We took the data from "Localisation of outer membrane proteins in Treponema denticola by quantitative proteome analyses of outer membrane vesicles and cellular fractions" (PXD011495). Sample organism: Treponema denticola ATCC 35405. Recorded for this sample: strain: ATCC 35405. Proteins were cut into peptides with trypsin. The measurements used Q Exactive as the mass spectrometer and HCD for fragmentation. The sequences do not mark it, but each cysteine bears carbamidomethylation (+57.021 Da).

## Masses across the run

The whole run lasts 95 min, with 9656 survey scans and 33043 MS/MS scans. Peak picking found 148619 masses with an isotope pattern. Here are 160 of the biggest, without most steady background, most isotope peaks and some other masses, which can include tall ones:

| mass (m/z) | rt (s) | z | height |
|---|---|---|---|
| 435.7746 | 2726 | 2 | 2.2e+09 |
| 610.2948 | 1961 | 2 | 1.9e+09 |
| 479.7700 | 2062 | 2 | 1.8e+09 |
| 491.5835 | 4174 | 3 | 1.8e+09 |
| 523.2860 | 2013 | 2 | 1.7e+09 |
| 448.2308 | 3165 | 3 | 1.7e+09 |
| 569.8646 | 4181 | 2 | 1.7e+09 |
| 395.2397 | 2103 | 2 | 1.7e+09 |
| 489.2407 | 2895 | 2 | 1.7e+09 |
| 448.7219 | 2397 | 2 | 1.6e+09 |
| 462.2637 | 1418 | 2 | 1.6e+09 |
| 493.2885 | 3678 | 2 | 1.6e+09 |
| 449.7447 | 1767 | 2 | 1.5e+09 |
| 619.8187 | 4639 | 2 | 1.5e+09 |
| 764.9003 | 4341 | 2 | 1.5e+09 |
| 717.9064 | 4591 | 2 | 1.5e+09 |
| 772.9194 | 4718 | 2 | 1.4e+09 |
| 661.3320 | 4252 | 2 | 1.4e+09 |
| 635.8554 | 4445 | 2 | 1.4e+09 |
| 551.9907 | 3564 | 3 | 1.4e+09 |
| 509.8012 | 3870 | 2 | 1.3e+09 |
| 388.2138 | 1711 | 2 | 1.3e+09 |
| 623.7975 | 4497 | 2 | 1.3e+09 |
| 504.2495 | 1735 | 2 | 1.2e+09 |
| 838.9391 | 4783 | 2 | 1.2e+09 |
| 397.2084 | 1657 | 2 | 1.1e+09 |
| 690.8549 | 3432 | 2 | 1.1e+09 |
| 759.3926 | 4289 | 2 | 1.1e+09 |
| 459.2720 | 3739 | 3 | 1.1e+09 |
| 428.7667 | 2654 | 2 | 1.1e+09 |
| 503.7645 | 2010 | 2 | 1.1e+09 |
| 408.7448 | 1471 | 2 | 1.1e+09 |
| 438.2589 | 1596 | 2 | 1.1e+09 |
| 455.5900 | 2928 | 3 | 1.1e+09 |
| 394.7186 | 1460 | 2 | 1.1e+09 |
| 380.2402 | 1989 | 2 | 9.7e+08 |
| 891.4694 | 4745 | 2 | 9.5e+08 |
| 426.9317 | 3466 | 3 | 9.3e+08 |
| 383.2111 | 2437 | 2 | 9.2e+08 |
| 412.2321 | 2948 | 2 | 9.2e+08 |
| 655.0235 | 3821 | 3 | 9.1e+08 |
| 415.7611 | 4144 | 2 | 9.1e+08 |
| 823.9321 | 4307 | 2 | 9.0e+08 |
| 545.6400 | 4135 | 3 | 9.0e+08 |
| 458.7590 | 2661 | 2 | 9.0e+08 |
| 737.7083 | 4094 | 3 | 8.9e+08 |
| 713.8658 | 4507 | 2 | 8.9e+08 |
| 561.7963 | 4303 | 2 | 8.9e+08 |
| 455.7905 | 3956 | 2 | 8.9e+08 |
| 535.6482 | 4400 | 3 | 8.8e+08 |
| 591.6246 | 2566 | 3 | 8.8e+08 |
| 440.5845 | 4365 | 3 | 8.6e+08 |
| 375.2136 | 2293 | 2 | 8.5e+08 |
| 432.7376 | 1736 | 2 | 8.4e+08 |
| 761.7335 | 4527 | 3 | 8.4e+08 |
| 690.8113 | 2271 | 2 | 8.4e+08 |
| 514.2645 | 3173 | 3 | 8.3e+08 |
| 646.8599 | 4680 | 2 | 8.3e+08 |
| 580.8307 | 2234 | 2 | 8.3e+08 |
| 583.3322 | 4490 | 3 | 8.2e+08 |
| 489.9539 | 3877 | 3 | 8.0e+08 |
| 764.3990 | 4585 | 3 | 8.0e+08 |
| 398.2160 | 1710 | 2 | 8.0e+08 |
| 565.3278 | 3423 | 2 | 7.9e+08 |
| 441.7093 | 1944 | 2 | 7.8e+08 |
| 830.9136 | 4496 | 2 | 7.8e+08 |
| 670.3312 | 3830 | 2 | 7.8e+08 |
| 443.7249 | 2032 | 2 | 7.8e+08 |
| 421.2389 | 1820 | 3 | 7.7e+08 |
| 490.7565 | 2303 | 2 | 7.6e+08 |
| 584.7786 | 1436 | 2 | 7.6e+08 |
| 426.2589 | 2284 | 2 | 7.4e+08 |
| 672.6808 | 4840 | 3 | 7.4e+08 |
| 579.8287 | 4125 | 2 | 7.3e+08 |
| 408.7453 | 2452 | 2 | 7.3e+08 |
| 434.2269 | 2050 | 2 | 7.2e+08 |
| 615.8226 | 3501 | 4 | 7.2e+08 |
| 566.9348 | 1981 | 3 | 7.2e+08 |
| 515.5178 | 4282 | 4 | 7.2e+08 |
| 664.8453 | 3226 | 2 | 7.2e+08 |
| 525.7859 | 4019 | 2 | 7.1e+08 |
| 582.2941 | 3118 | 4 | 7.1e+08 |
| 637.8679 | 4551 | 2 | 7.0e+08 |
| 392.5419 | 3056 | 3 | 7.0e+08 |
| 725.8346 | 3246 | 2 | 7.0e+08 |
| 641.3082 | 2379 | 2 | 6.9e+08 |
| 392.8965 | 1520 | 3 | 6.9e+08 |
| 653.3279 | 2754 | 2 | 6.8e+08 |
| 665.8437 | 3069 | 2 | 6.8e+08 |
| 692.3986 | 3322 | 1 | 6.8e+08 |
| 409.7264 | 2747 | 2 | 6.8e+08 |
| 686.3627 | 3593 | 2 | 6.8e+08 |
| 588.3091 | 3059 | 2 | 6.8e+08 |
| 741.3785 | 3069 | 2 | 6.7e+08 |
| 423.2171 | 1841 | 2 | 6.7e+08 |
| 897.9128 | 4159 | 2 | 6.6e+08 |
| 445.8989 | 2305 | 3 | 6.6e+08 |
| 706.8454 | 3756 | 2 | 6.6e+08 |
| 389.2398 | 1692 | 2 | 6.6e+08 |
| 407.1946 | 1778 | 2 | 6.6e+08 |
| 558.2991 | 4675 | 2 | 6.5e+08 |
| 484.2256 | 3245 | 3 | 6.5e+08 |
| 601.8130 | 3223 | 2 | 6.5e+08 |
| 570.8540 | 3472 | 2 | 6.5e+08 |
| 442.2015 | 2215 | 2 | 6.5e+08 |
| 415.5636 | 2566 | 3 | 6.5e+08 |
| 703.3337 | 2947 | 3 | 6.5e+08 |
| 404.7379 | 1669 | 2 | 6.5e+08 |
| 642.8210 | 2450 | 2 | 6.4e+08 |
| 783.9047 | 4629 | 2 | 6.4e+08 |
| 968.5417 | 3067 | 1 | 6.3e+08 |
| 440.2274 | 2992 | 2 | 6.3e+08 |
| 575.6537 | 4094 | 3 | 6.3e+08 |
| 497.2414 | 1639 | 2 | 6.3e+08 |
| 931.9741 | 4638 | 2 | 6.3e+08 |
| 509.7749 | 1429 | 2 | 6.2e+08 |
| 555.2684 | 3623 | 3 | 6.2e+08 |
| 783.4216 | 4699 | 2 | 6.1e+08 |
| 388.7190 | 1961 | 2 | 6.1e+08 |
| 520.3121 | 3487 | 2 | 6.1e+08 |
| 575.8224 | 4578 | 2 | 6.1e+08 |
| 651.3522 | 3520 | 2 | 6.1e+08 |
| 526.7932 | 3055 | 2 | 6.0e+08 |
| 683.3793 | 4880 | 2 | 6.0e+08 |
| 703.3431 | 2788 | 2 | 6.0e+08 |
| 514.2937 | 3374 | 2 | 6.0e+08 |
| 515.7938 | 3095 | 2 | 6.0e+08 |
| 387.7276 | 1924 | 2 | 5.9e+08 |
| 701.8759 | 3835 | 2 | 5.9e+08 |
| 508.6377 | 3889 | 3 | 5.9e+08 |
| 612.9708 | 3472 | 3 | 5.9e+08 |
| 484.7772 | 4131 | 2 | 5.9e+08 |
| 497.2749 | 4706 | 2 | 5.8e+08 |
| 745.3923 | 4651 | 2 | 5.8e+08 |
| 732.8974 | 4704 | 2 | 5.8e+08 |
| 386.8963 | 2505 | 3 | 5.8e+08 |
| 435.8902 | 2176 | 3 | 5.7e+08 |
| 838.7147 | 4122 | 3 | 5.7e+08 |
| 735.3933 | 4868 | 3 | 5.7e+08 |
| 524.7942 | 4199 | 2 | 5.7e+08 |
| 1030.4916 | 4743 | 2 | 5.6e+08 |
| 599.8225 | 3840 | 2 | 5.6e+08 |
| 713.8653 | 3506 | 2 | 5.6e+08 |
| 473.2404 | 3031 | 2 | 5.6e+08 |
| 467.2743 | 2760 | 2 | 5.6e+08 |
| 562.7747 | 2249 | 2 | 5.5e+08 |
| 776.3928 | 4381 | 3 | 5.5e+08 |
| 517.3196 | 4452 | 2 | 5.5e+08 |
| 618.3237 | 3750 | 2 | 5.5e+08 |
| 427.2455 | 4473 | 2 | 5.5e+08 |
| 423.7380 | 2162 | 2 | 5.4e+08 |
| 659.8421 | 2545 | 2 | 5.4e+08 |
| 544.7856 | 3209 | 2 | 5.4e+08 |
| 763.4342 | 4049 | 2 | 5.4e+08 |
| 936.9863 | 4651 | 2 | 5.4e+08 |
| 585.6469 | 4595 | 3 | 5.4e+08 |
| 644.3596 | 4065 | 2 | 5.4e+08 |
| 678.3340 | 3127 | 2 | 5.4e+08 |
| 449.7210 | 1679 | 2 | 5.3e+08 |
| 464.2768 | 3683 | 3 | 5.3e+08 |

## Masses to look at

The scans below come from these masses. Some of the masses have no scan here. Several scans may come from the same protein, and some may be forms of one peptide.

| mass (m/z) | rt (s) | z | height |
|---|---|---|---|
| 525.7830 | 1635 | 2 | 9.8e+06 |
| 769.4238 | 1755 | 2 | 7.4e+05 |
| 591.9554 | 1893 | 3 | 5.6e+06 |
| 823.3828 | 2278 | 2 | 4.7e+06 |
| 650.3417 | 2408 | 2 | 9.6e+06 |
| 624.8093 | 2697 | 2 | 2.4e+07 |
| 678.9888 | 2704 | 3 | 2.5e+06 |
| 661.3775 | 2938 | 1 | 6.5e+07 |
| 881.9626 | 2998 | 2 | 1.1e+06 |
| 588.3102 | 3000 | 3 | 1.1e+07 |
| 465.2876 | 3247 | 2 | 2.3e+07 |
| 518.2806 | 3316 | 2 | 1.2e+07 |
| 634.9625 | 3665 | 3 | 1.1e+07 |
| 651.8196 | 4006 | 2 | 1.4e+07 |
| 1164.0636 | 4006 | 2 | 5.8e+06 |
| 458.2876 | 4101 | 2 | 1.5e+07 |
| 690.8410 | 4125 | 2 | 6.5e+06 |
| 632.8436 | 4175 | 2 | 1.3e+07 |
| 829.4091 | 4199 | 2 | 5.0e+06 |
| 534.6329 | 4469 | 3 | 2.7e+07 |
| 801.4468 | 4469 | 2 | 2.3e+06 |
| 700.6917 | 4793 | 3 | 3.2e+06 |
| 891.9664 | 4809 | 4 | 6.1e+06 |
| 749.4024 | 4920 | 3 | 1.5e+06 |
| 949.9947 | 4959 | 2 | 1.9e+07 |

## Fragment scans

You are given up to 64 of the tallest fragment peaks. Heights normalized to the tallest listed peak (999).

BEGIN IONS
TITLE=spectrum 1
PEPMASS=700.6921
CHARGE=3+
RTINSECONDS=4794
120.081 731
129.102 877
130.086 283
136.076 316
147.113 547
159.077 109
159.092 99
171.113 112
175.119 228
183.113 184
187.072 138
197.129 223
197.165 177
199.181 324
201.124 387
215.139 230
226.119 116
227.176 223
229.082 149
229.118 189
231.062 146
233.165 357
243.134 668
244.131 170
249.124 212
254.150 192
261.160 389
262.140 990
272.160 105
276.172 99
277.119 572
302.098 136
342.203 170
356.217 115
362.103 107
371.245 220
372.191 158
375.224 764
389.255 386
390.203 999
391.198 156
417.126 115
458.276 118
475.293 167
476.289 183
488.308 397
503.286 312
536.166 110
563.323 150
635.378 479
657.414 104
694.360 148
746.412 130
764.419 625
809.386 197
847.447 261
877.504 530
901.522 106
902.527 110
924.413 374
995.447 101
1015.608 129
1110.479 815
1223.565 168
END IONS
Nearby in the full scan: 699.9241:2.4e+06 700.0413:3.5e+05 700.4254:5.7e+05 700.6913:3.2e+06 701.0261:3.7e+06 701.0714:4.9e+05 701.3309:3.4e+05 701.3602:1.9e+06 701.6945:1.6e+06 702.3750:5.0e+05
Peaks accounted for: 147.113 -> y1+ +K | 262.140 -> y2+ +D | 375.224 -> y3+ +I | 488.308 -> y4+ +L | 635.378 -> y5+ +F | 764.419 -> y6+ +E | 877.504 -> y7+ +I | 276.172 -> b2+ +KF | 389.255 -> b3+ +I | 476.289 -> b4+ +S | 563.323 -> b5+ +S | 694.360 -> b6+ +M | 809.386 -> b7+ +D | 924.413 -> b8+ +D | 995.447 -> b9+ +A | 1110.479 -> b10+ +D | 1223.565 -> b11+ +I | 129.102 -> y1-H2O+ | 130.086 -> y1-NH3+ | 244.131 -> y2-H2O+ | 746.412 -> y6-H2O+ | 371.245 -> b3-H2O+ | 458.276 -> b4-H2O+ | 159.077 -> DA-CO internal | 183.113 -> IS-H2O internal | 187.072 -> DA internal | 199.181 -> II-CO internal | 201.124 -> IS internal | 215.139 -> IE-CO internal | 227.176 -> II internal | 229.118 -> DI internal | 231.062 -> DD internal | 233.165 -> FI-CO internal | 243.134 -> IE internal | 249.124 -> EF-CO internal | 261.160 -> FI internal | 277.119 -> EF internal | 302.098 -> DDA internal | 342.203 -> DII internal | 356.217 -> IIE internal | 362.103 -> MDD internal | 372.191 -> IEF-H2O internal | 390.203 -> IEF internal | 417.126 -> DDAD internal | 503.286 -> IIEF internal | 120.081 -> immonium F
Putative peptide: KFISSMDDADIIEFLIDK (99%)
From: Transcription termination factor Rho (rho, Q73MK5)

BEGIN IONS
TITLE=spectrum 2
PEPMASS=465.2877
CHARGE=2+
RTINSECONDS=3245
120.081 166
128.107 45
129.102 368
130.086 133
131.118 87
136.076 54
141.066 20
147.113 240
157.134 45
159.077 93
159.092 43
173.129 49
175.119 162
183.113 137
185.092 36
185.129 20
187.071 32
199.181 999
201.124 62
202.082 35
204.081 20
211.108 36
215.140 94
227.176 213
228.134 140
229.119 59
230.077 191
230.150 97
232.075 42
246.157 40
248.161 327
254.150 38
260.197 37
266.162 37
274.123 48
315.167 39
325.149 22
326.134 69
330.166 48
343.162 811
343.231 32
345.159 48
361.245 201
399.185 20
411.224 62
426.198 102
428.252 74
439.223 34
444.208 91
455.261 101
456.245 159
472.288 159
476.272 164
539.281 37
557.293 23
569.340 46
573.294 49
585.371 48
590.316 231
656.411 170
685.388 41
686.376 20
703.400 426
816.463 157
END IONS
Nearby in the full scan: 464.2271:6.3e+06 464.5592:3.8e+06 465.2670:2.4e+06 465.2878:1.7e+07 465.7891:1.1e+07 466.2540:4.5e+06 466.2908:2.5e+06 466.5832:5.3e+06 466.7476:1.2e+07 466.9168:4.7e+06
Peaks accounted for: 147.113 -> y1+ +K | 248.161 -> y2+ +T | 361.245 -> y3+ +L | 476.272 -> y4+ +D | 590.316 -> y5+ +N | 703.400 -> y6+ +I | 227.176 -> b2+ +II | 129.102 -> y1-H2O+ | 130.086 -> y1-NH3+ | 230.150 -> y2-H2O+ | 343.231 -> y3-H2O+ | 573.294 -> y5-NH3+ | 685.388 -> y6-H2O+ | 686.376 -> y6-NH3+ | 199.181 -> a2+ | 201.124 -> DL-CO internal | 202.082 -> ND-CO internal | 215.140 -> LT internal | 228.134 -> IN internal | 229.119 -> DL internal | 230.077 -> ND internal | 330.166 -> DLT internal | 343.162 -> IND internal | 444.208 -> NDLT internal | 456.245 -> IIND internal
Putative peptide: IIINDLTK (99%)
From: Transcription termination factor Rho (rho, Q73MK5)

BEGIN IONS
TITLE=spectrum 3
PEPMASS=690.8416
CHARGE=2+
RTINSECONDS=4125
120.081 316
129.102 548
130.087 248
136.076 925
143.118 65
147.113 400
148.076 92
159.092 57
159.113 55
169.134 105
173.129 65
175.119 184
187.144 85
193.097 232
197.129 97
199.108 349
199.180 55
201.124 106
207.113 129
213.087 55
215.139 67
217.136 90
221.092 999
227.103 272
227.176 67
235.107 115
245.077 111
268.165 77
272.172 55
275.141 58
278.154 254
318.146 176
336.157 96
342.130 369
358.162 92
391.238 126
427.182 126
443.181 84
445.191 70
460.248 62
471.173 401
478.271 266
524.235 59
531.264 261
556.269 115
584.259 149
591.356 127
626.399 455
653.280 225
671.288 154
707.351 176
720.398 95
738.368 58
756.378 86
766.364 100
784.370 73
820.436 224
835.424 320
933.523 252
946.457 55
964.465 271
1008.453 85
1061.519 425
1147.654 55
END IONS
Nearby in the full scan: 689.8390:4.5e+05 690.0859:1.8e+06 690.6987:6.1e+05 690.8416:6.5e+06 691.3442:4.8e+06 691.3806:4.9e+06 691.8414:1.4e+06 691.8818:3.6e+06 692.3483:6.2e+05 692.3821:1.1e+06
Peaks accounted for: 147.113 -> y1+ +K | 278.154 -> y2+ +M | 391.238 -> y3+ +L | 478.271 -> y4+ +S | 591.356 -> y5+ +L | 720.398 -> y6+ +E | 835.424 -> y7+ +D | 964.465 -> y8+ +E | 1061.519 -> y9+ +P | 531.264 -> y9++ | 221.092 -> b2+ +YG | 129.102 -> y1-H2O+ | 130.087 -> y1-NH3+ | 946.457 -> y8-H2O+ | 193.097 -> a2+ | 169.134 -> VP-CO internal | 173.129 -> LS-CO internal | 197.129 -> VP internal | 199.108 -> PE-CO internal | 201.124 -> LS internal | 227.103 -> PE internal | 245.077 -> ED internal | 342.130 -> PED internal | 358.162 -> DEL internal | 445.191 -> DELS internal | 471.173 -> PEDE internal | 584.259 -> PEDEL internal | 671.288 -> PEDELS internal | 136.076 -> immonium Y
Putative peptide: YGVPEDELSLMK (99%)
From: Transcription termination factor Rho (rho, Q73MK5)

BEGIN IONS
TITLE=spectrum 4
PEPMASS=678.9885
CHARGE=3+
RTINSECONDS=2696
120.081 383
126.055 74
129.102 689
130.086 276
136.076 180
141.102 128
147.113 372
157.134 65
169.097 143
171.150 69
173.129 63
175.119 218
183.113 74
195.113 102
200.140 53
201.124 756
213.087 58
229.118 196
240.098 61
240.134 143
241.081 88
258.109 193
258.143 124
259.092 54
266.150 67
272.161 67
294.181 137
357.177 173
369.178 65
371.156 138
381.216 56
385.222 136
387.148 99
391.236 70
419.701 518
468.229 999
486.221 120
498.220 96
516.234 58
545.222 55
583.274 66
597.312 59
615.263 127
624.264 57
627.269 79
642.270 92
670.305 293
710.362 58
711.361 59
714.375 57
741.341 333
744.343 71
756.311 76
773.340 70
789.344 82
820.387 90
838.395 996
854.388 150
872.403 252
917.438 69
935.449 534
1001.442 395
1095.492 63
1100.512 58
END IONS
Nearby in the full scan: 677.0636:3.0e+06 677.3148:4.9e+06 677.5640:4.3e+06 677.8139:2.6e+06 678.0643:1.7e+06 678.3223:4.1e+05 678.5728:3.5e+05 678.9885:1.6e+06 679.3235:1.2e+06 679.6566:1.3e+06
Peaks accounted for: 147.113 -> y1+ +K | 294.181 -> y2+ +F | 381.216 -> y3+ +S | 583.274 -> y5+ +DS | 670.305 -> y6+ +S | 741.341 -> y7+ +A | 838.395 -> y8+ +P | 419.701 -> y8++ | 935.449 -> y9+ +P | 468.229 -> y9++ | 229.118 -> b2+ +DI | 357.177 -> b3+ +Q | 486.221 -> b4+ +E | 615.263 -> b5+ +E | 872.403 -> b7+ +KE | 1001.442 -> b8+ +E | 1100.512 -> b9+ +V | 129.102 -> y1-H2O+ | 130.086 -> y1-NH3+ | 820.387 -> y8-H2O+ | 917.438 -> y9-H2O+ | 854.388 -> b7-H2O+ | 201.124 -> a2+ | 141.102 -> PA-CO internal | 169.097 -> PA internal | 195.113 -> PP internal | 240.098 -> QE-H2O internal | 240.134 -> EK-H2O internal | 241.081 -> EE-H2O internal | 258.109 -> QE internal | 258.143 -> EK internal | 259.092 -> EE internal | 266.150 -> PPA internal | 371.156 -> PASD internal | 516.234 -> EEKE internal | 545.222 -> PASDSS internal | 120.081 -> immonium F
Putative peptide: DIQEEKEEVPPASDSSFK (99%)
From: Transcription termination factor Rho (rho, Q73MK5)

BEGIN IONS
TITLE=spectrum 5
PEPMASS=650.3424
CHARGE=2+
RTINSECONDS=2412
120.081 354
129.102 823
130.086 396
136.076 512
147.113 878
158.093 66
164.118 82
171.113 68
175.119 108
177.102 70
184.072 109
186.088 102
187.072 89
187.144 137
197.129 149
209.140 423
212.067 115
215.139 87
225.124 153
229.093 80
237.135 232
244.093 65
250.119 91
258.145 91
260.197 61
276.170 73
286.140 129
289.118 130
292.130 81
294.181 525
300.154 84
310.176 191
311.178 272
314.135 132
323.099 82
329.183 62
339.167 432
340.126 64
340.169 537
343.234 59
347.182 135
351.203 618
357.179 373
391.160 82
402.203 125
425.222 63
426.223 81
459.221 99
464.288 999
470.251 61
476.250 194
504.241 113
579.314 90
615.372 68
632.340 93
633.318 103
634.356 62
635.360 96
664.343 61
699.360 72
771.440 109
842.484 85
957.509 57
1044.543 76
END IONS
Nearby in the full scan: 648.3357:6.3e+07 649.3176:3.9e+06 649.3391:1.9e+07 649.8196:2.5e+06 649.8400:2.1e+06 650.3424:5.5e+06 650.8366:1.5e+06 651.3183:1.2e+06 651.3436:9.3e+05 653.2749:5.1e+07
Peaks accounted for: 147.113 -> y1+ +K | 237.135 -> b2+ +HV | 664.343 -> b6+ | 129.102 -> y1-H2O+ | 130.086 -> y1-NH3+ | 258.145 -> y2-H2O+ | 1044.543 -> y9-H2O+ | 347.182 -> b3-H2O+ | 209.140 -> a2+
Putative peptide: HVQVAEM[Oxidation]VLEK selected as M+1 (50%)
From: Transcription termination factor Rho (rho, Q73MK5), if the peptide is right

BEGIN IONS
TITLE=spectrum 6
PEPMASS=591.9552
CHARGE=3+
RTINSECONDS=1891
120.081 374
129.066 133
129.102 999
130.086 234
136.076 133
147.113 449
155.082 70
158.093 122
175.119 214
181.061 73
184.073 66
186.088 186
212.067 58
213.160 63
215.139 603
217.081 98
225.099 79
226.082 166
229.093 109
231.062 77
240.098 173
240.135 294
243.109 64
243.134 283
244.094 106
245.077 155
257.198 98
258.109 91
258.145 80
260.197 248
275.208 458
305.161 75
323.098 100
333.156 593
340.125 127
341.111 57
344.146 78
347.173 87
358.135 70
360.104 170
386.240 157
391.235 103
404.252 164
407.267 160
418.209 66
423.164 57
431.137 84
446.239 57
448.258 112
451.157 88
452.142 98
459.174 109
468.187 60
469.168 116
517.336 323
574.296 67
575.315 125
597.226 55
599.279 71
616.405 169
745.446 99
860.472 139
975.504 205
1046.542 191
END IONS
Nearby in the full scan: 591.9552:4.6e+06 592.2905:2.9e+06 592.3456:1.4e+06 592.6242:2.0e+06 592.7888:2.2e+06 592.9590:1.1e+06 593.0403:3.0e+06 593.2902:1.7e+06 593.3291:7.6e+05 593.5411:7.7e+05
Peaks accounted for: 147.113 -> y1+ +K | 275.208 -> y2+ +K | 404.252 -> y3+ +E | 517.336 -> y4+ +L | 616.405 -> y5+ +V | 745.446 -> y6+ +E | 860.472 -> y7+ +D | 975.504 -> y8+ +D | 1046.542 -> y9+ +A | 243.134 -> b2+ +IE | 599.279 -> b5+ +QNN | 129.102 -> y1-H2O+ | 130.086 -> y1-NH3+ | 257.198 -> y2-H2O+ | 386.240 -> y3-H2O+ | 215.139 -> a2+ | 340.125 -> NNE-H2O internal | 344.146 -> DEV internal | 358.135 -> NNE internal | 360.104 -> DDE internal | 459.174 -> DDEV internal
Putative peptide: IEQNNEADDEVLEKK (99%)
From: Transcription termination factor Rho (rho, Q73MK5)

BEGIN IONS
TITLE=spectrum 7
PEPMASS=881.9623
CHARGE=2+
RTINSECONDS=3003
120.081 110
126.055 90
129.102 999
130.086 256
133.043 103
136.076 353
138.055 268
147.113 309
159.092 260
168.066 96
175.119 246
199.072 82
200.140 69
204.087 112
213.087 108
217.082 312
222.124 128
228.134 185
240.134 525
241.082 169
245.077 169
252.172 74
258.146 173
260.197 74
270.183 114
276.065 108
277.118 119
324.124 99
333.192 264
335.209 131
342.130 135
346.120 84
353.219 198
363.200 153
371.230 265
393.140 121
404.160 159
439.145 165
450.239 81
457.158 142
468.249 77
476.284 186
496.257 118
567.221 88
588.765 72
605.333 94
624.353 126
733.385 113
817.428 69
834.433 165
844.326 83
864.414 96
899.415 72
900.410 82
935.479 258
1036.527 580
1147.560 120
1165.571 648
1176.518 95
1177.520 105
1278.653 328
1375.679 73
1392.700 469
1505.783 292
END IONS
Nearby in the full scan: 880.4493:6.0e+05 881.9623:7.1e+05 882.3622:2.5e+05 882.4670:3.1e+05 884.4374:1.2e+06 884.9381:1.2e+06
Peaks accounted for: 175.119 -> y1+ +R | 363.200 -> y3+ +ST | 476.284 -> y4+ +I | 733.385 -> y6+ +QE | 834.433 -> y7+ +T | 935.479 -> y8+ +T | 468.249 -> y8++ | 1036.527 -> y9+ +T | 1165.571 -> y10+ +E | 1278.653 -> y11+ +L | 1392.700 -> y12+ +N | 1505.783 -> y13+ +L | 258.146 -> b2+ +EK | 371.230 -> b3+ +L | 1147.560 -> y10-H2O+ | 1375.679 -> y12-NH3+ | 240.134 -> b2-H2O+ | 353.219 -> b3-H2O+ | 200.140 -> LN-CO internal | 228.134 -> LN internal
Putative peptide: EKLNLETTTQEISTR (99%)
From: Transcription termination factor Rho (rho, Q73MK5)

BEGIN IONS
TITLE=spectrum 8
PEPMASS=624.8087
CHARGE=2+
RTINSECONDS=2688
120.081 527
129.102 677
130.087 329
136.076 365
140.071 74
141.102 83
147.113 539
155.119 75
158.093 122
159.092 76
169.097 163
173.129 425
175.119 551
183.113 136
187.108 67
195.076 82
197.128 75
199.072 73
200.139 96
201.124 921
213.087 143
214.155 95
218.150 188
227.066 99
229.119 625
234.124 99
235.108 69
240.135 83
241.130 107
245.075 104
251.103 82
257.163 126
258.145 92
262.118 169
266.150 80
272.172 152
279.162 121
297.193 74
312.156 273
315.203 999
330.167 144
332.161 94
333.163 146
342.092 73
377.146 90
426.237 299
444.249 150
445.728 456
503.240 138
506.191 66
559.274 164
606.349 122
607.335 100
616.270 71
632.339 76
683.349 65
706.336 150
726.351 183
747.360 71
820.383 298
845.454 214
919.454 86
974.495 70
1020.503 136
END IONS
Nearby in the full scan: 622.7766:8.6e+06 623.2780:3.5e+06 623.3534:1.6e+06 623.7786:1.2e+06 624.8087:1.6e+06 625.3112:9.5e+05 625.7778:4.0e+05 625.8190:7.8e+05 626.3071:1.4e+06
Peaks accounted for: 147.113 -> y1+ +K | 218.150 -> y2+ +A | 315.203 -> y3+ +P | 444.249 -> y4+ +E | 559.274 -> y5+ +D | 706.336 -> y6+ +F | 820.383 -> y7+ +N | 919.454 -> y8+ +V | 1020.503 -> y9+ +T | 229.119 -> b2+ +VE | 330.167 -> b3+ +T | 129.102 -> y1-H2O+ | 130.087 -> y1-NH3+ | 200.139 -> y2-H2O+ | 297.193 -> y3-H2O+ | 426.237 -> y4-H2O+ | 312.156 -> b3-H2O+ | 201.124 -> a2+ | 141.102 -> PA-CO internal | 169.097 -> PA internal | 234.124 -> NF-CO internal | 262.118 -> NF internal | 377.146 -> NFD internal | 506.191 -> NFDE internal | 120.081 -> immonium F
Putative peptide: VETVNFDEPAK (99%)
From: Transcription termination factor Rho (rho, Q73MK5)

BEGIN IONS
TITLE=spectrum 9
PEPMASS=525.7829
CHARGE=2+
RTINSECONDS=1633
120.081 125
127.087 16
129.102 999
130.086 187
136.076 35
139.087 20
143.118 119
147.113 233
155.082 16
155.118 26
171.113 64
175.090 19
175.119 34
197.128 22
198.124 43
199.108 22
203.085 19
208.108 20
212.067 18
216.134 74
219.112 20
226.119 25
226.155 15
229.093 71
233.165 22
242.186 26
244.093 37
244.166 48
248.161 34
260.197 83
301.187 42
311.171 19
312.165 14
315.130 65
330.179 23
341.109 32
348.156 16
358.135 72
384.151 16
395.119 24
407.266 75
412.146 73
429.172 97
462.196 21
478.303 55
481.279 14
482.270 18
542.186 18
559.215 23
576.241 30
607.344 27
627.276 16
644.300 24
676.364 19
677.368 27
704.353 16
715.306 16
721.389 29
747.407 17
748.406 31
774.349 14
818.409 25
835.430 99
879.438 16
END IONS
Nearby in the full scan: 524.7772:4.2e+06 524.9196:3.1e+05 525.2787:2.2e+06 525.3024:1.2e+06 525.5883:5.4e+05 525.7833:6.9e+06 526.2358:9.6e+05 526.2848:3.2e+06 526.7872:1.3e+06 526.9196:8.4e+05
Peaks accounted for: 147.113 -> y1+ +K | 260.197 -> y2+ +L | 407.266 -> y3+ +F | 478.303 -> y4+ +A | 607.344 -> y5+ +E | 721.389 -> y6+ +N | 835.430 -> y7+ +N | 482.270 -> y8++ +K | 216.134 -> b2+ +SK | 330.179 -> b3+ +N | 644.300 -> b6+ +NEA | 129.102 -> y1-H2O+ | 130.086 -> y1-NH3+ | 242.186 -> y2-H2O+ | 818.409 -> y7-NH3+ | 198.124 -> b2-H2O+ | 199.108 -> b2-NH3+ | 312.165 -> b3-H2O+ | 627.276 -> b6-NH3+ | 774.349 -> b7-NH3+ | 315.130 -> NEA internal | 348.156 -> EAF internal | 358.135 -> NNE internal | 429.172 -> NNEA internal | 462.196 -> NEAF internal | 120.081 -> immonium F
Putative peptide: SKNNEAFLK (99%)
From: Transcription termination factor Rho (rho, Q73MK5)

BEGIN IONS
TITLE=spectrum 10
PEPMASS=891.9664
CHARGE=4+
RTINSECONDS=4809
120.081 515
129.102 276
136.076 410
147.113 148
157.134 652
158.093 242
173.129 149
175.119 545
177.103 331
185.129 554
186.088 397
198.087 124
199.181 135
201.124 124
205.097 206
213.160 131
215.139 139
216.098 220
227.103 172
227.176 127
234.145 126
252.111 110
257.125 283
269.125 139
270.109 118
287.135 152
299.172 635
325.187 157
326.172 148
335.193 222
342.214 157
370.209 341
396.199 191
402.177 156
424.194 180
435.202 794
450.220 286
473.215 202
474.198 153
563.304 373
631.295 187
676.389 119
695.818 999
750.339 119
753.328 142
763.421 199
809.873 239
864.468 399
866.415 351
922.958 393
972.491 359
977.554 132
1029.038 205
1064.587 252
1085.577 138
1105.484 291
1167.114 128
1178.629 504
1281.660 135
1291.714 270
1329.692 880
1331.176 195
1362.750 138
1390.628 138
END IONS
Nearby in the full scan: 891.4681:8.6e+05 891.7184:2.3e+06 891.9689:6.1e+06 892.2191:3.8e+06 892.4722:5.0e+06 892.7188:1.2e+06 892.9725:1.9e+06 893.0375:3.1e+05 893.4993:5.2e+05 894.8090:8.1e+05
Peaks accounted for: 175.119 -> y1+ +R | 435.202 -> y3+ +ME | 750.339 -> y6+ +VTD | 1105.484 -> y9+ +PEE | 631.295 -> y10++ +R | 1390.628 -> y11+ +E | 695.818 -> y11++ | 753.328 -> y12++ +D | 809.873 -> y13++ +I | 866.415 -> y14++ +L | 922.958 -> y15++ +L | 972.491 -> y16++ +V | 1029.038 -> y17++ +I | 1085.577 -> y18++ +L | 1167.114 -> y19++ +Y | 1329.692 -> y22++ +PEV | 185.129 -> b2+ +IA | 299.172 -> b3+ +N | 370.209 -> b4+ +A | 158.093 -> y1-NH3+ | 287.135 -> y2-NH3+ | 157.134 -> a2+ | 342.214 -> a4+ | 173.129 -> VT-CO internal | 186.088 -> AN internal | 199.181 -> LI-CO internal | 201.124 -> VT internal | 213.160 -> IV internal | 215.139 -> IT internal | 227.103 -> PE internal | 227.176 -> LI internal | 252.111 -> NH internal | 257.125 -> ANA internal | 326.172 -> PEV internal | 424.194 -> TANH internal | 136.076 -> immonium Y
Putative peptide: IANAITANHPEVYLIVLLIDERPEEVTDMER selected as M+1 (90%) / IANAITAN[Deamidated]HPEVYLIVLLIDERPEEVTDMER (10%)
The 1 Da shift has two readings: isotope or deamidation.
From: Transcription termination factor Rho (rho, Q73MK5)

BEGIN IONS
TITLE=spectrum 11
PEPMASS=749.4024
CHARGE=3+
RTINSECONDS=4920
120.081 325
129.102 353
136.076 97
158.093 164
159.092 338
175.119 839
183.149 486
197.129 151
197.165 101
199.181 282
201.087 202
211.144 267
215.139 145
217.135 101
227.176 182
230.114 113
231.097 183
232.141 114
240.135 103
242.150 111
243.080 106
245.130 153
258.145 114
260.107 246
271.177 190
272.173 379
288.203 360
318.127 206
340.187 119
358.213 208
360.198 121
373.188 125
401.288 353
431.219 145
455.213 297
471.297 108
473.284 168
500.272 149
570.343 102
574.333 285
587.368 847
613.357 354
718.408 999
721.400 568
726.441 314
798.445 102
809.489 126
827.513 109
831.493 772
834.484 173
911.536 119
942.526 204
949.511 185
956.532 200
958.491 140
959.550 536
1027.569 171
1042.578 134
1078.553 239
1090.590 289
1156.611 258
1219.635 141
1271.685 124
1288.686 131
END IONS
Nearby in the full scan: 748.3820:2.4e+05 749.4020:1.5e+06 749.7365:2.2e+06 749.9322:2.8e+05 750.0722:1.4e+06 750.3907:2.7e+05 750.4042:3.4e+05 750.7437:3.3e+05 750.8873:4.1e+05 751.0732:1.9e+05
Peaks accounted for: 175.119 -> y1+ +R | 288.203 -> y2+ +L | 401.288 -> y3+ +I | 587.368 -> y4+ +W | 718.408 -> y5+ +M | 831.493 -> y6+ +L | 959.550 -> y7+ +Q | 1090.590 -> y8+ +M | 1219.635 -> y9+ +E | 258.145 -> b2+ +KE | 500.272 -> b4+ +EL | 613.357 -> b5+ +L | 726.441 -> b6+ +L | 956.532 -> b8+ +TE | 1027.569 -> b9+ +A | 1156.611 -> b10+ +E | 158.093 -> y1-NH3+ | 271.177 -> y2-NH3+ | 570.343 -> y4-NH3+ | 942.526 -> y7-NH3+ | 240.135 -> b2-H2O+ | 197.129 -> LT-H2O internal | 199.181 -> LL-CO internal | 201.087 -> EA internal | 215.139 -> LT internal | 227.176 -> LL internal | 231.097 -> TE internal | 242.150 -> QL internal | 260.107 -> MQ internal | 318.127 -> MW internal | 373.188 -> MQL internal | 159.092 -> immonium W
Putative peptide: KEELLLTEAEMQLMWILR (99%)
From: Transcription termination factor Rho (rho, Q73MK5)

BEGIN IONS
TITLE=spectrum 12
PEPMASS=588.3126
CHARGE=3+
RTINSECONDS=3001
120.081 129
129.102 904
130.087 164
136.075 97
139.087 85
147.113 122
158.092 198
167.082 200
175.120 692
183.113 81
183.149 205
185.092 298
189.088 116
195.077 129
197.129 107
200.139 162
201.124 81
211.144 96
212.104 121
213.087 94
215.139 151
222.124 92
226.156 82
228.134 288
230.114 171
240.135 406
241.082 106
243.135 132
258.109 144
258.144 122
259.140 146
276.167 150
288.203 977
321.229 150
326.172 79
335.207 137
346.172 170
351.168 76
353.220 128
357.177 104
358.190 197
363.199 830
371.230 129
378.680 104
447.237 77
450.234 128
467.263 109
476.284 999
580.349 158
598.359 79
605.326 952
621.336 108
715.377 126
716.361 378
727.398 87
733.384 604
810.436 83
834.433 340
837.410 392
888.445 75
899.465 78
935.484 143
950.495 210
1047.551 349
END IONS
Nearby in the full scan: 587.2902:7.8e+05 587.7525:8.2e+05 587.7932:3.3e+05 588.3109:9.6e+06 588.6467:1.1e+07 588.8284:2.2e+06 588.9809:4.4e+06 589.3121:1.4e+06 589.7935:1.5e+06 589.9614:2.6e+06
Same neutral mass as scan 7, at another charge and at about the same time. Shared peaks include scan 7's b2+, b3+, y1+, y3+, y4+, y6+, y7+ and y8+.
Peaks accounted for: 175.120 -> y1+ +R | 276.167 -> y2+ +T | 363.199 -> y3+ +S | 476.284 -> y4+ +I | 605.326 -> y5+ +E | 733.384 -> y6+ +Q | 834.433 -> y7+ +T | 935.484 -> y8+ +T | 258.144 -> b2+ +EK | 371.230 -> b3+ +L | 598.359 -> b5+ +NL | 727.398 -> b6+ +E | 158.092 -> y1-NH3+ | 259.140 -> y2-NH3+ | 346.172 -> y3-NH3+ | 715.377 -> y6-H2O+ | 716.361 -> y6-NH3+ | 358.190 -> y6-H2O++ | 240.135 -> b2-H2O+ | 353.220 -> b3-H2O+ | 467.263 -> b4-H2O+ | 580.349 -> b5-H2O+ | 810.436 -> b7-H2O+ | 183.113 -> IS-H2O internal | 189.088 -> ST internal | 200.139 -> LN-CO internal | 201.124 -> IS internal | 212.104 -> TQ-H2O internal | 215.139 -> LE-CO internal | 228.134 -> LN internal | 230.114 -> TQ internal | 243.135 -> LE internal | 258.109 -> QE internal | 357.177 -> NLE internal
Putative peptide: EKLNLETTTQEISTR (99%)
From: Transcription termination factor Rho (rho, Q73MK5)

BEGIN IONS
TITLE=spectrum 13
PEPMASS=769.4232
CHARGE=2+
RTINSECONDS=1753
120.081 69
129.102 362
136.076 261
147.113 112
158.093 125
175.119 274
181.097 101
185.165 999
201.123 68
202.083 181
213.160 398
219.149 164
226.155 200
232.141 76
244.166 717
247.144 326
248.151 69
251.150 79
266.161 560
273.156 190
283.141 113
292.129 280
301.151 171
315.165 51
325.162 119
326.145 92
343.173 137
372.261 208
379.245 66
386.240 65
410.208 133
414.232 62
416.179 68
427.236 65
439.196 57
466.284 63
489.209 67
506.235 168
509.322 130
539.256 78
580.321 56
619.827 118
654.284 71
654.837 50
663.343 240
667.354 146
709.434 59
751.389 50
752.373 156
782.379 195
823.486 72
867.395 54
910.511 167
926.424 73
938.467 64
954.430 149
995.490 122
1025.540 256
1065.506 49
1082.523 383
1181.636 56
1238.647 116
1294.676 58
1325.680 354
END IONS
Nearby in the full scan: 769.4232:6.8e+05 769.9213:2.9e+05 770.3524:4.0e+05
Peaks accounted for: 147.113 -> y1+ +K | 244.166 -> y2+ +P | 372.261 -> y3+ +K | 509.322 -> y4+ +H | 709.434 -> y6+ +SL | 823.486 -> y7+ +N | 910.511 -> y8+ +S | 1025.540 -> y9+ +D | 1181.636 -> y11+ +GV | 1238.647 -> y12+ +G | 619.827 -> y12++ | 1325.680 -> y13+ +S | 663.343 -> y13++ | 213.160 -> b2+ +VL | 414.232 -> b5+ +SGG | 1294.676 -> b13+ | 129.102 -> y1-H2O+ | 226.155 -> y2-H2O+ | 654.837 -> y13-NH3++ | 185.165 -> a2+ | 386.240 -> a5+ | 202.083 -> SGG internal | 301.151 -> SGGV internal | 315.165 -> NSL internal | 379.245 -> LHK internal | 416.179 -> VDSN internal
Putative peptide: VLSGGVDSNSLHKPK (99%)
From: Transcription termination factor Rho (rho, Q73MK5)

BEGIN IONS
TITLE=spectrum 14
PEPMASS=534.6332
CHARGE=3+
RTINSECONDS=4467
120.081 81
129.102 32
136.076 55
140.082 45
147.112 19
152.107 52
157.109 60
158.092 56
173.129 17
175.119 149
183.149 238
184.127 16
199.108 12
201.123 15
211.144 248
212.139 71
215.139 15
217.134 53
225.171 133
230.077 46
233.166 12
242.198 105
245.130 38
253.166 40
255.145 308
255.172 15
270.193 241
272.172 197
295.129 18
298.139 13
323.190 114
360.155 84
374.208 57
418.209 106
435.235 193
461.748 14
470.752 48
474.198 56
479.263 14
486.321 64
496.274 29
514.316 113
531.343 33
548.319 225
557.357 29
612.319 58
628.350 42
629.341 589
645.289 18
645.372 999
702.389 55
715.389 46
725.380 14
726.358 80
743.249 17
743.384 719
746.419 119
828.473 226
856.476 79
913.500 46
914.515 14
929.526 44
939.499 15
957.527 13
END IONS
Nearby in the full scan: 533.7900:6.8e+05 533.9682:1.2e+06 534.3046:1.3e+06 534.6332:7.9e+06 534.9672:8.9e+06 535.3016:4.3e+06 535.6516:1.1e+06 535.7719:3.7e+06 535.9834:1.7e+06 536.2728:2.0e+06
Peaks accounted for: 175.119 -> y1+ +R | 272.172 -> y2+ +P | 435.235 -> y3+ +Y | 548.319 -> y4+ +L | 645.372 -> y5+ +P | 323.190 -> y5++ | 746.419 -> y6+ +T | 270.193 -> b2+ +RI | 184.127 -> b3++ +P | 514.316 -> b4+ +F | 629.341 -> b5+ +D | 743.384 -> b6+ +N | 856.476 -> b7+ +L | 479.263 -> b8++ +T | 157.109 -> y1-H2O+ | 158.092 -> y1-NH3+ | 255.145 -> y2-NH3+ | 418.209 -> y3-NH3+ | 628.350 -> y5-NH3+ | 253.166 -> b2-NH3+ | 612.319 -> b5-NH3+ | 725.380 -> b6-H2O+ | 726.358 -> b6-NH3+ | 939.499 -> b8-H2O+ | 470.752 -> b8-NH3++ | 242.198 -> a2+ | 486.321 -> a4+ | 715.389 -> a6+ | 828.473 -> a7+ | 183.149 -> IP-CO internal | 199.108 -> TP internal | 211.144 -> IP internal | 215.139 -> LT internal | 217.134 -> PF-CO internal | 230.077 -> DN internal | 245.130 -> PF internal | 360.155 -> PFD internal | 374.208 -> PLY internal | 474.198 -> PFDN internal | 120.081 -> immonium F | 136.076 -> immonium Y
Putative peptide: RIPFDNLTPLYPR (99%)
From: Transcription termination factor Rho (rho, Q73MK5)

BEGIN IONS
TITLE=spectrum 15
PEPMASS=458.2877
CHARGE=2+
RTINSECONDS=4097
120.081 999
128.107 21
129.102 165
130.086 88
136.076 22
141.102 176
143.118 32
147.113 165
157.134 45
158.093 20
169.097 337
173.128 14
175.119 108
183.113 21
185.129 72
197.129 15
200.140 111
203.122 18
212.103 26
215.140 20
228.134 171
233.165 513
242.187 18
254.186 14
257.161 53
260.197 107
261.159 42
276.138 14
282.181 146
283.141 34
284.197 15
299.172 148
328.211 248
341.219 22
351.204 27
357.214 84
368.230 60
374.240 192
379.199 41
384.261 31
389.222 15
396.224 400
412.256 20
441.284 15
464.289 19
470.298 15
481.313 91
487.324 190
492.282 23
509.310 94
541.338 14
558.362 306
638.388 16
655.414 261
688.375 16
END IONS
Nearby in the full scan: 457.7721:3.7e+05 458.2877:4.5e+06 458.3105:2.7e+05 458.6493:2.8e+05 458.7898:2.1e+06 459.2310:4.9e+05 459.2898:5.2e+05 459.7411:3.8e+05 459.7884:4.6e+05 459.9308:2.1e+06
Peaks accounted for: 147.113 -> y1+ +K | 260.197 -> y2+ +I | 374.240 -> y3+ +N | 487.324 -> y4+ +I | 558.362 -> y5+ +A | 655.414 -> y6+ +P | 328.211 -> y6++ | 261.159 -> b2+ +LF | 129.102 -> y1-H2O+ | 130.086 -> y1-NH3+ | 242.187 -> y2-H2O+ | 357.214 -> y3-NH3+ | 470.298 -> y4-NH3+ | 541.338 -> y5-NH3+ | 638.388 -> y6-NH3+ | 233.165 -> a2+ | 141.102 -> PA-CO internal | 157.134 -> AI-CO internal | 169.097 -> PA internal | 185.129 -> AI internal | 200.140 -> IN-CO internal | 228.134 -> IN internal | 282.181 -> PAI internal | 299.172 -> AIN internal | 341.219 -> INI internal | 396.224 -> PAIN internal | 412.256 -> AINI internal | 509.310 -> PAINI internal | 120.081 -> immonium F
Putative peptide: LFPAINIK (98%)
From: Transcription termination factor Rho (rho, Q73MK5)

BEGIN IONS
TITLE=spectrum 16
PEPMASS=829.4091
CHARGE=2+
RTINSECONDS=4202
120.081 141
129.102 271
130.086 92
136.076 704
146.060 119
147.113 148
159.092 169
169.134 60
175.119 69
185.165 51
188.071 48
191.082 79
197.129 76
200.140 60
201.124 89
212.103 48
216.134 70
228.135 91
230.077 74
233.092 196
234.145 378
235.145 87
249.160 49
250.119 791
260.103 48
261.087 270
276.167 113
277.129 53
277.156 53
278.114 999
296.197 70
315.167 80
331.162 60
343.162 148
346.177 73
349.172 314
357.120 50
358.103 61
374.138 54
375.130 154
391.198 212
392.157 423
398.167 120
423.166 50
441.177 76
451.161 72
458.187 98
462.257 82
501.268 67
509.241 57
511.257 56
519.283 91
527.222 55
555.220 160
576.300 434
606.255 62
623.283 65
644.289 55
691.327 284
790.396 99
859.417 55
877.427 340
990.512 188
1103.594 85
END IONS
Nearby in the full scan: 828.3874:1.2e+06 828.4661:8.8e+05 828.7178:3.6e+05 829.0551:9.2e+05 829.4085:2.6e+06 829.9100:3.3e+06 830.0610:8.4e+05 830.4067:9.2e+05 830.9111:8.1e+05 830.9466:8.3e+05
Peaks accounted for: 147.113 -> y1+ +K | 234.145 -> y2+ +S | 349.172 -> y3+ +D | 462.257 -> y4+ +I | 519.283 -> y5+ +G | 576.300 -> y6+ +G | 691.327 -> y7+ +D | 790.396 -> y8+ +V | 877.427 -> y9+ +S | 990.512 -> y10+ +I | 1103.594 -> y11+ +L | 278.114 -> b2+ +NY | 392.157 -> b3+ +N | 555.220 -> b4+ +Y | 129.102 -> y1-H2O+ | 130.086 -> y1-NH3+ | 216.134 -> y2-H2O+ | 331.162 -> y3-H2O+ | 501.268 -> y5-H2O+ | 859.417 -> y9-H2O+ | 260.103 -> b2-H2O+ | 261.087 -> b2-NH3+ | 375.130 -> b3-NH3+ | 250.119 -> a2+ | 527.222 -> a4+ | 201.124 -> IS internal | 228.135 -> GGI internal | 230.077 -> DGG internal | 249.160 -> YL-CO internal | 277.156 -> YL internal | 343.162 -> DGGI internal | 391.198 -> NYL internal | 441.177 -> YNY internal | 136.076 -> immonium Y
Putative peptide: NYNYLISVDGGIDSK (99%)
From: Ribulose-phosphate 3-epimerase (rpe, Q73JH8)

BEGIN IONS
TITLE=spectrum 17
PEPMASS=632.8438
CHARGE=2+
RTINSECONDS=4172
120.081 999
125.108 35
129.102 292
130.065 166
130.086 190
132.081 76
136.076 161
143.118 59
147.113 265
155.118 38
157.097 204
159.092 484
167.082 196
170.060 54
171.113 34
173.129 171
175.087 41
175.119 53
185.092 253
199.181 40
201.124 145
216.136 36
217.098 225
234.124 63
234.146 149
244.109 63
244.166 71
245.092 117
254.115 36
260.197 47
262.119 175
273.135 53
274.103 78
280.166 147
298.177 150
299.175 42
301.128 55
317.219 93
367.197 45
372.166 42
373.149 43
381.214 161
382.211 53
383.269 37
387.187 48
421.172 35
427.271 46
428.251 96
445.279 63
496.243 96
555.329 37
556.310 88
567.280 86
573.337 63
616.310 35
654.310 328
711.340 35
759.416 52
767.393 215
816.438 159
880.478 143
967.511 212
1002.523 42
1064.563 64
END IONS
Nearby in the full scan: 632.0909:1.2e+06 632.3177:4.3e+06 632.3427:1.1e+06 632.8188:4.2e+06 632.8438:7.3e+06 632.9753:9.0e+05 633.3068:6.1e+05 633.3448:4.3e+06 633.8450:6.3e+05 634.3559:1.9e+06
Peaks accounted for: 147.113 -> y1+ +K | 234.146 -> y2+ +S | 381.214 -> y3+ +F | 496.243 -> y4+ +D | 567.280 -> y5+ +A | 654.310 -> y6+ +S | 767.393 -> y7+ +L | 880.478 -> y8+ +L | 967.511 -> y9+ +S | 1064.563 -> y10+ +P | 201.124 -> b2+ +LS | 298.177 -> b3+ +P | 129.102 -> y1-H2O+ | 130.086 -> y1-NH3+ | 216.136 -> y2-H2O+ | 280.166 -> b3-H2O+ | 367.197 -> b4-H2O+ | 173.129 -> a2+ | 157.097 -> SP-CO internal | 167.082 -> SP-H2O internal | 185.092 -> SP internal | 274.103 -> SAD internal | 387.187 -> LSAD internal | 421.172 -> SADF internal | 120.081 -> immonium F
Putative peptide: LSPSLLSADFSK (99%)
From: Ribulose-phosphate 3-epimerase (rpe, Q73JH8)

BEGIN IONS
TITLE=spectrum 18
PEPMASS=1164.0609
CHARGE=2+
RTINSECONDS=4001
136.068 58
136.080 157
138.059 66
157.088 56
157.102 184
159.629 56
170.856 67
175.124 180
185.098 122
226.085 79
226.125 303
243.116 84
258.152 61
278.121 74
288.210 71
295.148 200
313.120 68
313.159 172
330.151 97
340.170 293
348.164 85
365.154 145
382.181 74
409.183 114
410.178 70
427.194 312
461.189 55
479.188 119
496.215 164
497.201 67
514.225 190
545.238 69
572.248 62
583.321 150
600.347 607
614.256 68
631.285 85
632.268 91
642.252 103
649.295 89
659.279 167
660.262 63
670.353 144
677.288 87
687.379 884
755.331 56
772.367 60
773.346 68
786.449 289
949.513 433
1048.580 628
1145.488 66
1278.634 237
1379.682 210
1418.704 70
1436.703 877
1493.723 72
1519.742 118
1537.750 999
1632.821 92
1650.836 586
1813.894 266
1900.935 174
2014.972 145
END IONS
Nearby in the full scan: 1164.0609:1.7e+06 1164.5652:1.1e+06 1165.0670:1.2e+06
Peaks accounted for: 600.347 -> y5+ | 687.379 -> y6+ +S | 786.449 -> y7+ +V | 949.513 -> y8+ +Y | 1048.580 -> y9+ +V | 1278.634 -> y11+ +DD | 1379.682 -> y12+ +T | 1436.703 -> y13+ +G | 1537.750 -> y14+ +T | 1650.836 -> y15+ +L | 1813.894 -> y16+ +Y | 1900.935 -> y17+ +S | 2014.972 -> y18+ +N | 427.194 -> b4+ | 514.225 -> b5+ +S | 677.288 -> b6+ +Y | 583.321 -> y5-NH3+ | 670.353 -> y6-NH3+ | 1418.704 -> y13-H2O+ | 1519.742 -> y14-H2O+ | 1632.821 -> y15-H2O+ | 409.183 -> b4-H2O+ | 496.215 -> b5-H2O+ | 497.201 -> b5-NH3+ | 659.279 -> b6-H2O+ | 660.262 -> b6-NH3+ | 772.367 -> b7-H2O+ | 773.346 -> b7-NH3+ | 649.295 -> a6+
Putative peptide: SPQNSYLTGTDDVYVSPSQIR (99%)
From: Transcription termination factor Rho (rho, Q73MK5)

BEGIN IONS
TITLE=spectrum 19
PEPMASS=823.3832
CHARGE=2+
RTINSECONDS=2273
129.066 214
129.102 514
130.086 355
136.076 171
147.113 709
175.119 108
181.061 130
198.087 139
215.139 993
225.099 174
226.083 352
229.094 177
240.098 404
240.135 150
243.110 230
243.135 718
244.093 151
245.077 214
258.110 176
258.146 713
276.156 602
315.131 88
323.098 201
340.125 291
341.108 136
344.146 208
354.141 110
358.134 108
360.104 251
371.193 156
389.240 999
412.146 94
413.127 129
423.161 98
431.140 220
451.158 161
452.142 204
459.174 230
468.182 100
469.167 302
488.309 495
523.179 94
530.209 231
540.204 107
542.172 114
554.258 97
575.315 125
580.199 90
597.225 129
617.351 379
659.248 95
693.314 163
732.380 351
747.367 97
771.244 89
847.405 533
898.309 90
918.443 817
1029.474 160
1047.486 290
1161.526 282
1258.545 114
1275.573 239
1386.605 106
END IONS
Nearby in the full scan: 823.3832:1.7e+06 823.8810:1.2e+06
Relative to scan 6, the neutral mass is about 128.09 Da lighter. Shared peaks include that scan's b2+ and y1+. Shifted by that mass: that scan's y3+ to 276.156 (y2+ here), y4+ to 389.240 (y3+ here), y5+ to 488.309 (y4+ here), y6+ to 617.351 (y5+ here), y7+ to 732.380 (y6+ here).
Peaks accounted for: 147.113 -> y1+ +K | 276.156 -> y2+ +E | 389.240 -> y3+ +L | 488.309 -> y4+ +V | 617.351 -> y5+ +E | 732.380 -> y6+ +D | 847.405 -> y7+ +D | 918.443 -> y8+ +A | 1047.486 -> y9+ +E | 1161.526 -> y10+ +N | 1275.573 -> y11+ +N | 243.135 -> b2+ +IE | 371.193 -> b3+ +Q | 129.102 -> y1-H2O+ | 130.086 -> y1-NH3+ | 258.146 -> y2-H2O+ | 1029.474 -> y9-H2O+ | 1258.545 -> y11-NH3+ | 1386.605 -> y12-NH3+ | 693.314 -> y12-H2O++ | 215.139 -> a2+ | 226.083 -> NE-H2O internal | 229.094 -> NN internal | 240.098 -> EQ-H2O internal | 243.110 -> QN internal | 244.093 -> NE internal | 245.077 -> DE internal | 258.110 -> EQ internal | 315.131 -> NEA internal | 340.125 -> NNE-H2O internal | 344.146 -> DEV internal | 358.134 -> NNE internal | 360.104 -> DDE internal | 431.140 -> EADD internal | 459.174 -> DDEV internal
Putative peptide: IEQNNEADDEVLEK (99%)
From: Transcription termination factor Rho (rho, Q73MK5)

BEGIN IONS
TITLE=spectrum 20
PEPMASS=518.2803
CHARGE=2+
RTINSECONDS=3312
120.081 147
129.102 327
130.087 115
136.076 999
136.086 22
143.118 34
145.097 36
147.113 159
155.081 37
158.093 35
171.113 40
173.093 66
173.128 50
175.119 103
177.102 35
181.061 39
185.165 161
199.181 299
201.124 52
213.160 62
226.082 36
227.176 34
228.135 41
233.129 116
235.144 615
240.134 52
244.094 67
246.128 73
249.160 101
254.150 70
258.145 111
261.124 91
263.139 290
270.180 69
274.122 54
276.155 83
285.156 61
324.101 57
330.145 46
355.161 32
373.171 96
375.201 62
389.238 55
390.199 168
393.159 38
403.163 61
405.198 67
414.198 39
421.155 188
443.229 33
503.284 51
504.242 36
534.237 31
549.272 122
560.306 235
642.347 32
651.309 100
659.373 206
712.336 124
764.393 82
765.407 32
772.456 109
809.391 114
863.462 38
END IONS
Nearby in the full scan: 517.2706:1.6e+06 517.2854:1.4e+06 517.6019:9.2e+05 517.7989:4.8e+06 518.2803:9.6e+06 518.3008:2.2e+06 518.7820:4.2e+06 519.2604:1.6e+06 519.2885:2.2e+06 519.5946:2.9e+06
Peaks accounted for: 147.113 -> y1+ +K | 276.155 -> y2+ +E | 389.238 -> y3+ +L | 549.272 -> y4+ +C | 712.336 -> y5+ +Y | 809.391 -> y6+ +P | 405.198 -> y6++ | 227.176 -> b2+ +LI | 129.102 -> y1-H2O+ | 130.087 -> y1-NH3+ | 258.145 -> y2-H2O+ | 199.181 -> a2+ | 403.163 -> CLE internal | 421.155 -> PYC internal | 534.237 -> IPYC internal | 136.076 -> immonium Y
Putative peptide: LIPYCLEK (95%)
From: Ribulose-phosphate 3-epimerase (rpe, Q73JH8)
Another precursor seems to contribute: VYIVGLNEK [z=2] - 263.139 -> b2+ | 390.199 -> y3+ | 503.284 -> y4+ | 560.306 -> y5+ | 659.373 -> y6+ | 772.456 -> y7+

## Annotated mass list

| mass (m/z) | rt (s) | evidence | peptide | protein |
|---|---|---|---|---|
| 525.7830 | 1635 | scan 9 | SKNNEAFLK | rho |
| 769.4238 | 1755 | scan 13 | VLSGGVDSNSLHKPK | rho |
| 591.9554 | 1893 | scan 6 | IEQNNEADDEVLEKK | rho |
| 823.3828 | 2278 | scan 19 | IEQNNEADDEVLEK | rho |
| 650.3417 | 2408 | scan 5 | HVQVAEM[Oxidation]VLEK selected as M+1 (uncertain) | rho, if the peptide is right |
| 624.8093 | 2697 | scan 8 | VETVNFDEPAK | rho |
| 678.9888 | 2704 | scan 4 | DIQEEKEEVPPASDSSFK | rho |
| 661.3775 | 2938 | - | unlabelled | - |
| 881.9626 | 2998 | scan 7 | EKLNLETTTQEISTR | rho |
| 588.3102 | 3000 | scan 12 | EKLNLETTTQEISTR | rho |
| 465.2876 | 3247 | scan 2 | IIINDLTK | rho |
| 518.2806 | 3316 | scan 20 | LIPYCLEK | rpe |
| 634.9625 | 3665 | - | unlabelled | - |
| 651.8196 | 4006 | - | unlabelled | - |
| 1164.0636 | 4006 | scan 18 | SPQNSYLTGTDDVYVSPSQIR | rho |
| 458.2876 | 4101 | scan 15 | LFPAINIK | rho |
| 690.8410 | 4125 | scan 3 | YGVPEDELSLMK | rho |
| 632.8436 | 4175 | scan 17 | LSPSLLSADFSK | rpe |
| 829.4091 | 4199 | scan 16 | NYNYLISVDGGIDSK | rpe |
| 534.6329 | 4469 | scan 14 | RIPFDNLTPLYPR | rho |
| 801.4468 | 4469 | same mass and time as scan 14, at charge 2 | RIPFDNLTPLYPR | rho |
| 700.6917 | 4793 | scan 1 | KFISSMDDADIIEFLIDK | rho |
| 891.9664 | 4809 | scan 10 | IANAITANHPEVYLIVLLIDERPEEVTDMER selected as M+1 | rho |
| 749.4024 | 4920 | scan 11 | KEELLLTEAEMQLMWILR | rho |
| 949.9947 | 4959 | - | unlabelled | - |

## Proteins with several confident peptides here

- Scans 1, 2, 3, 4, 6, 7, 8, 9, 10, 11, 12, 13, 14, 15, 18 and 19: 15 peptides of Transcription termination factor Rho (rho, Q73MK5). These scans cover residues 57-71, 108-133, 146-157, 194-214, 243-253, 257-284, 315-345, 408-422, 478-485, 491-526 and 530-538 of its 548 residues. Scan 5 may belong here too.
- Scans 16, 17 and 20: 3 peptides of Ribulose-phosphate 3-epimerase (rpe, Q73JH8). These scans cover residues 7-18, 150-157 and 169-183 of its 209 residues.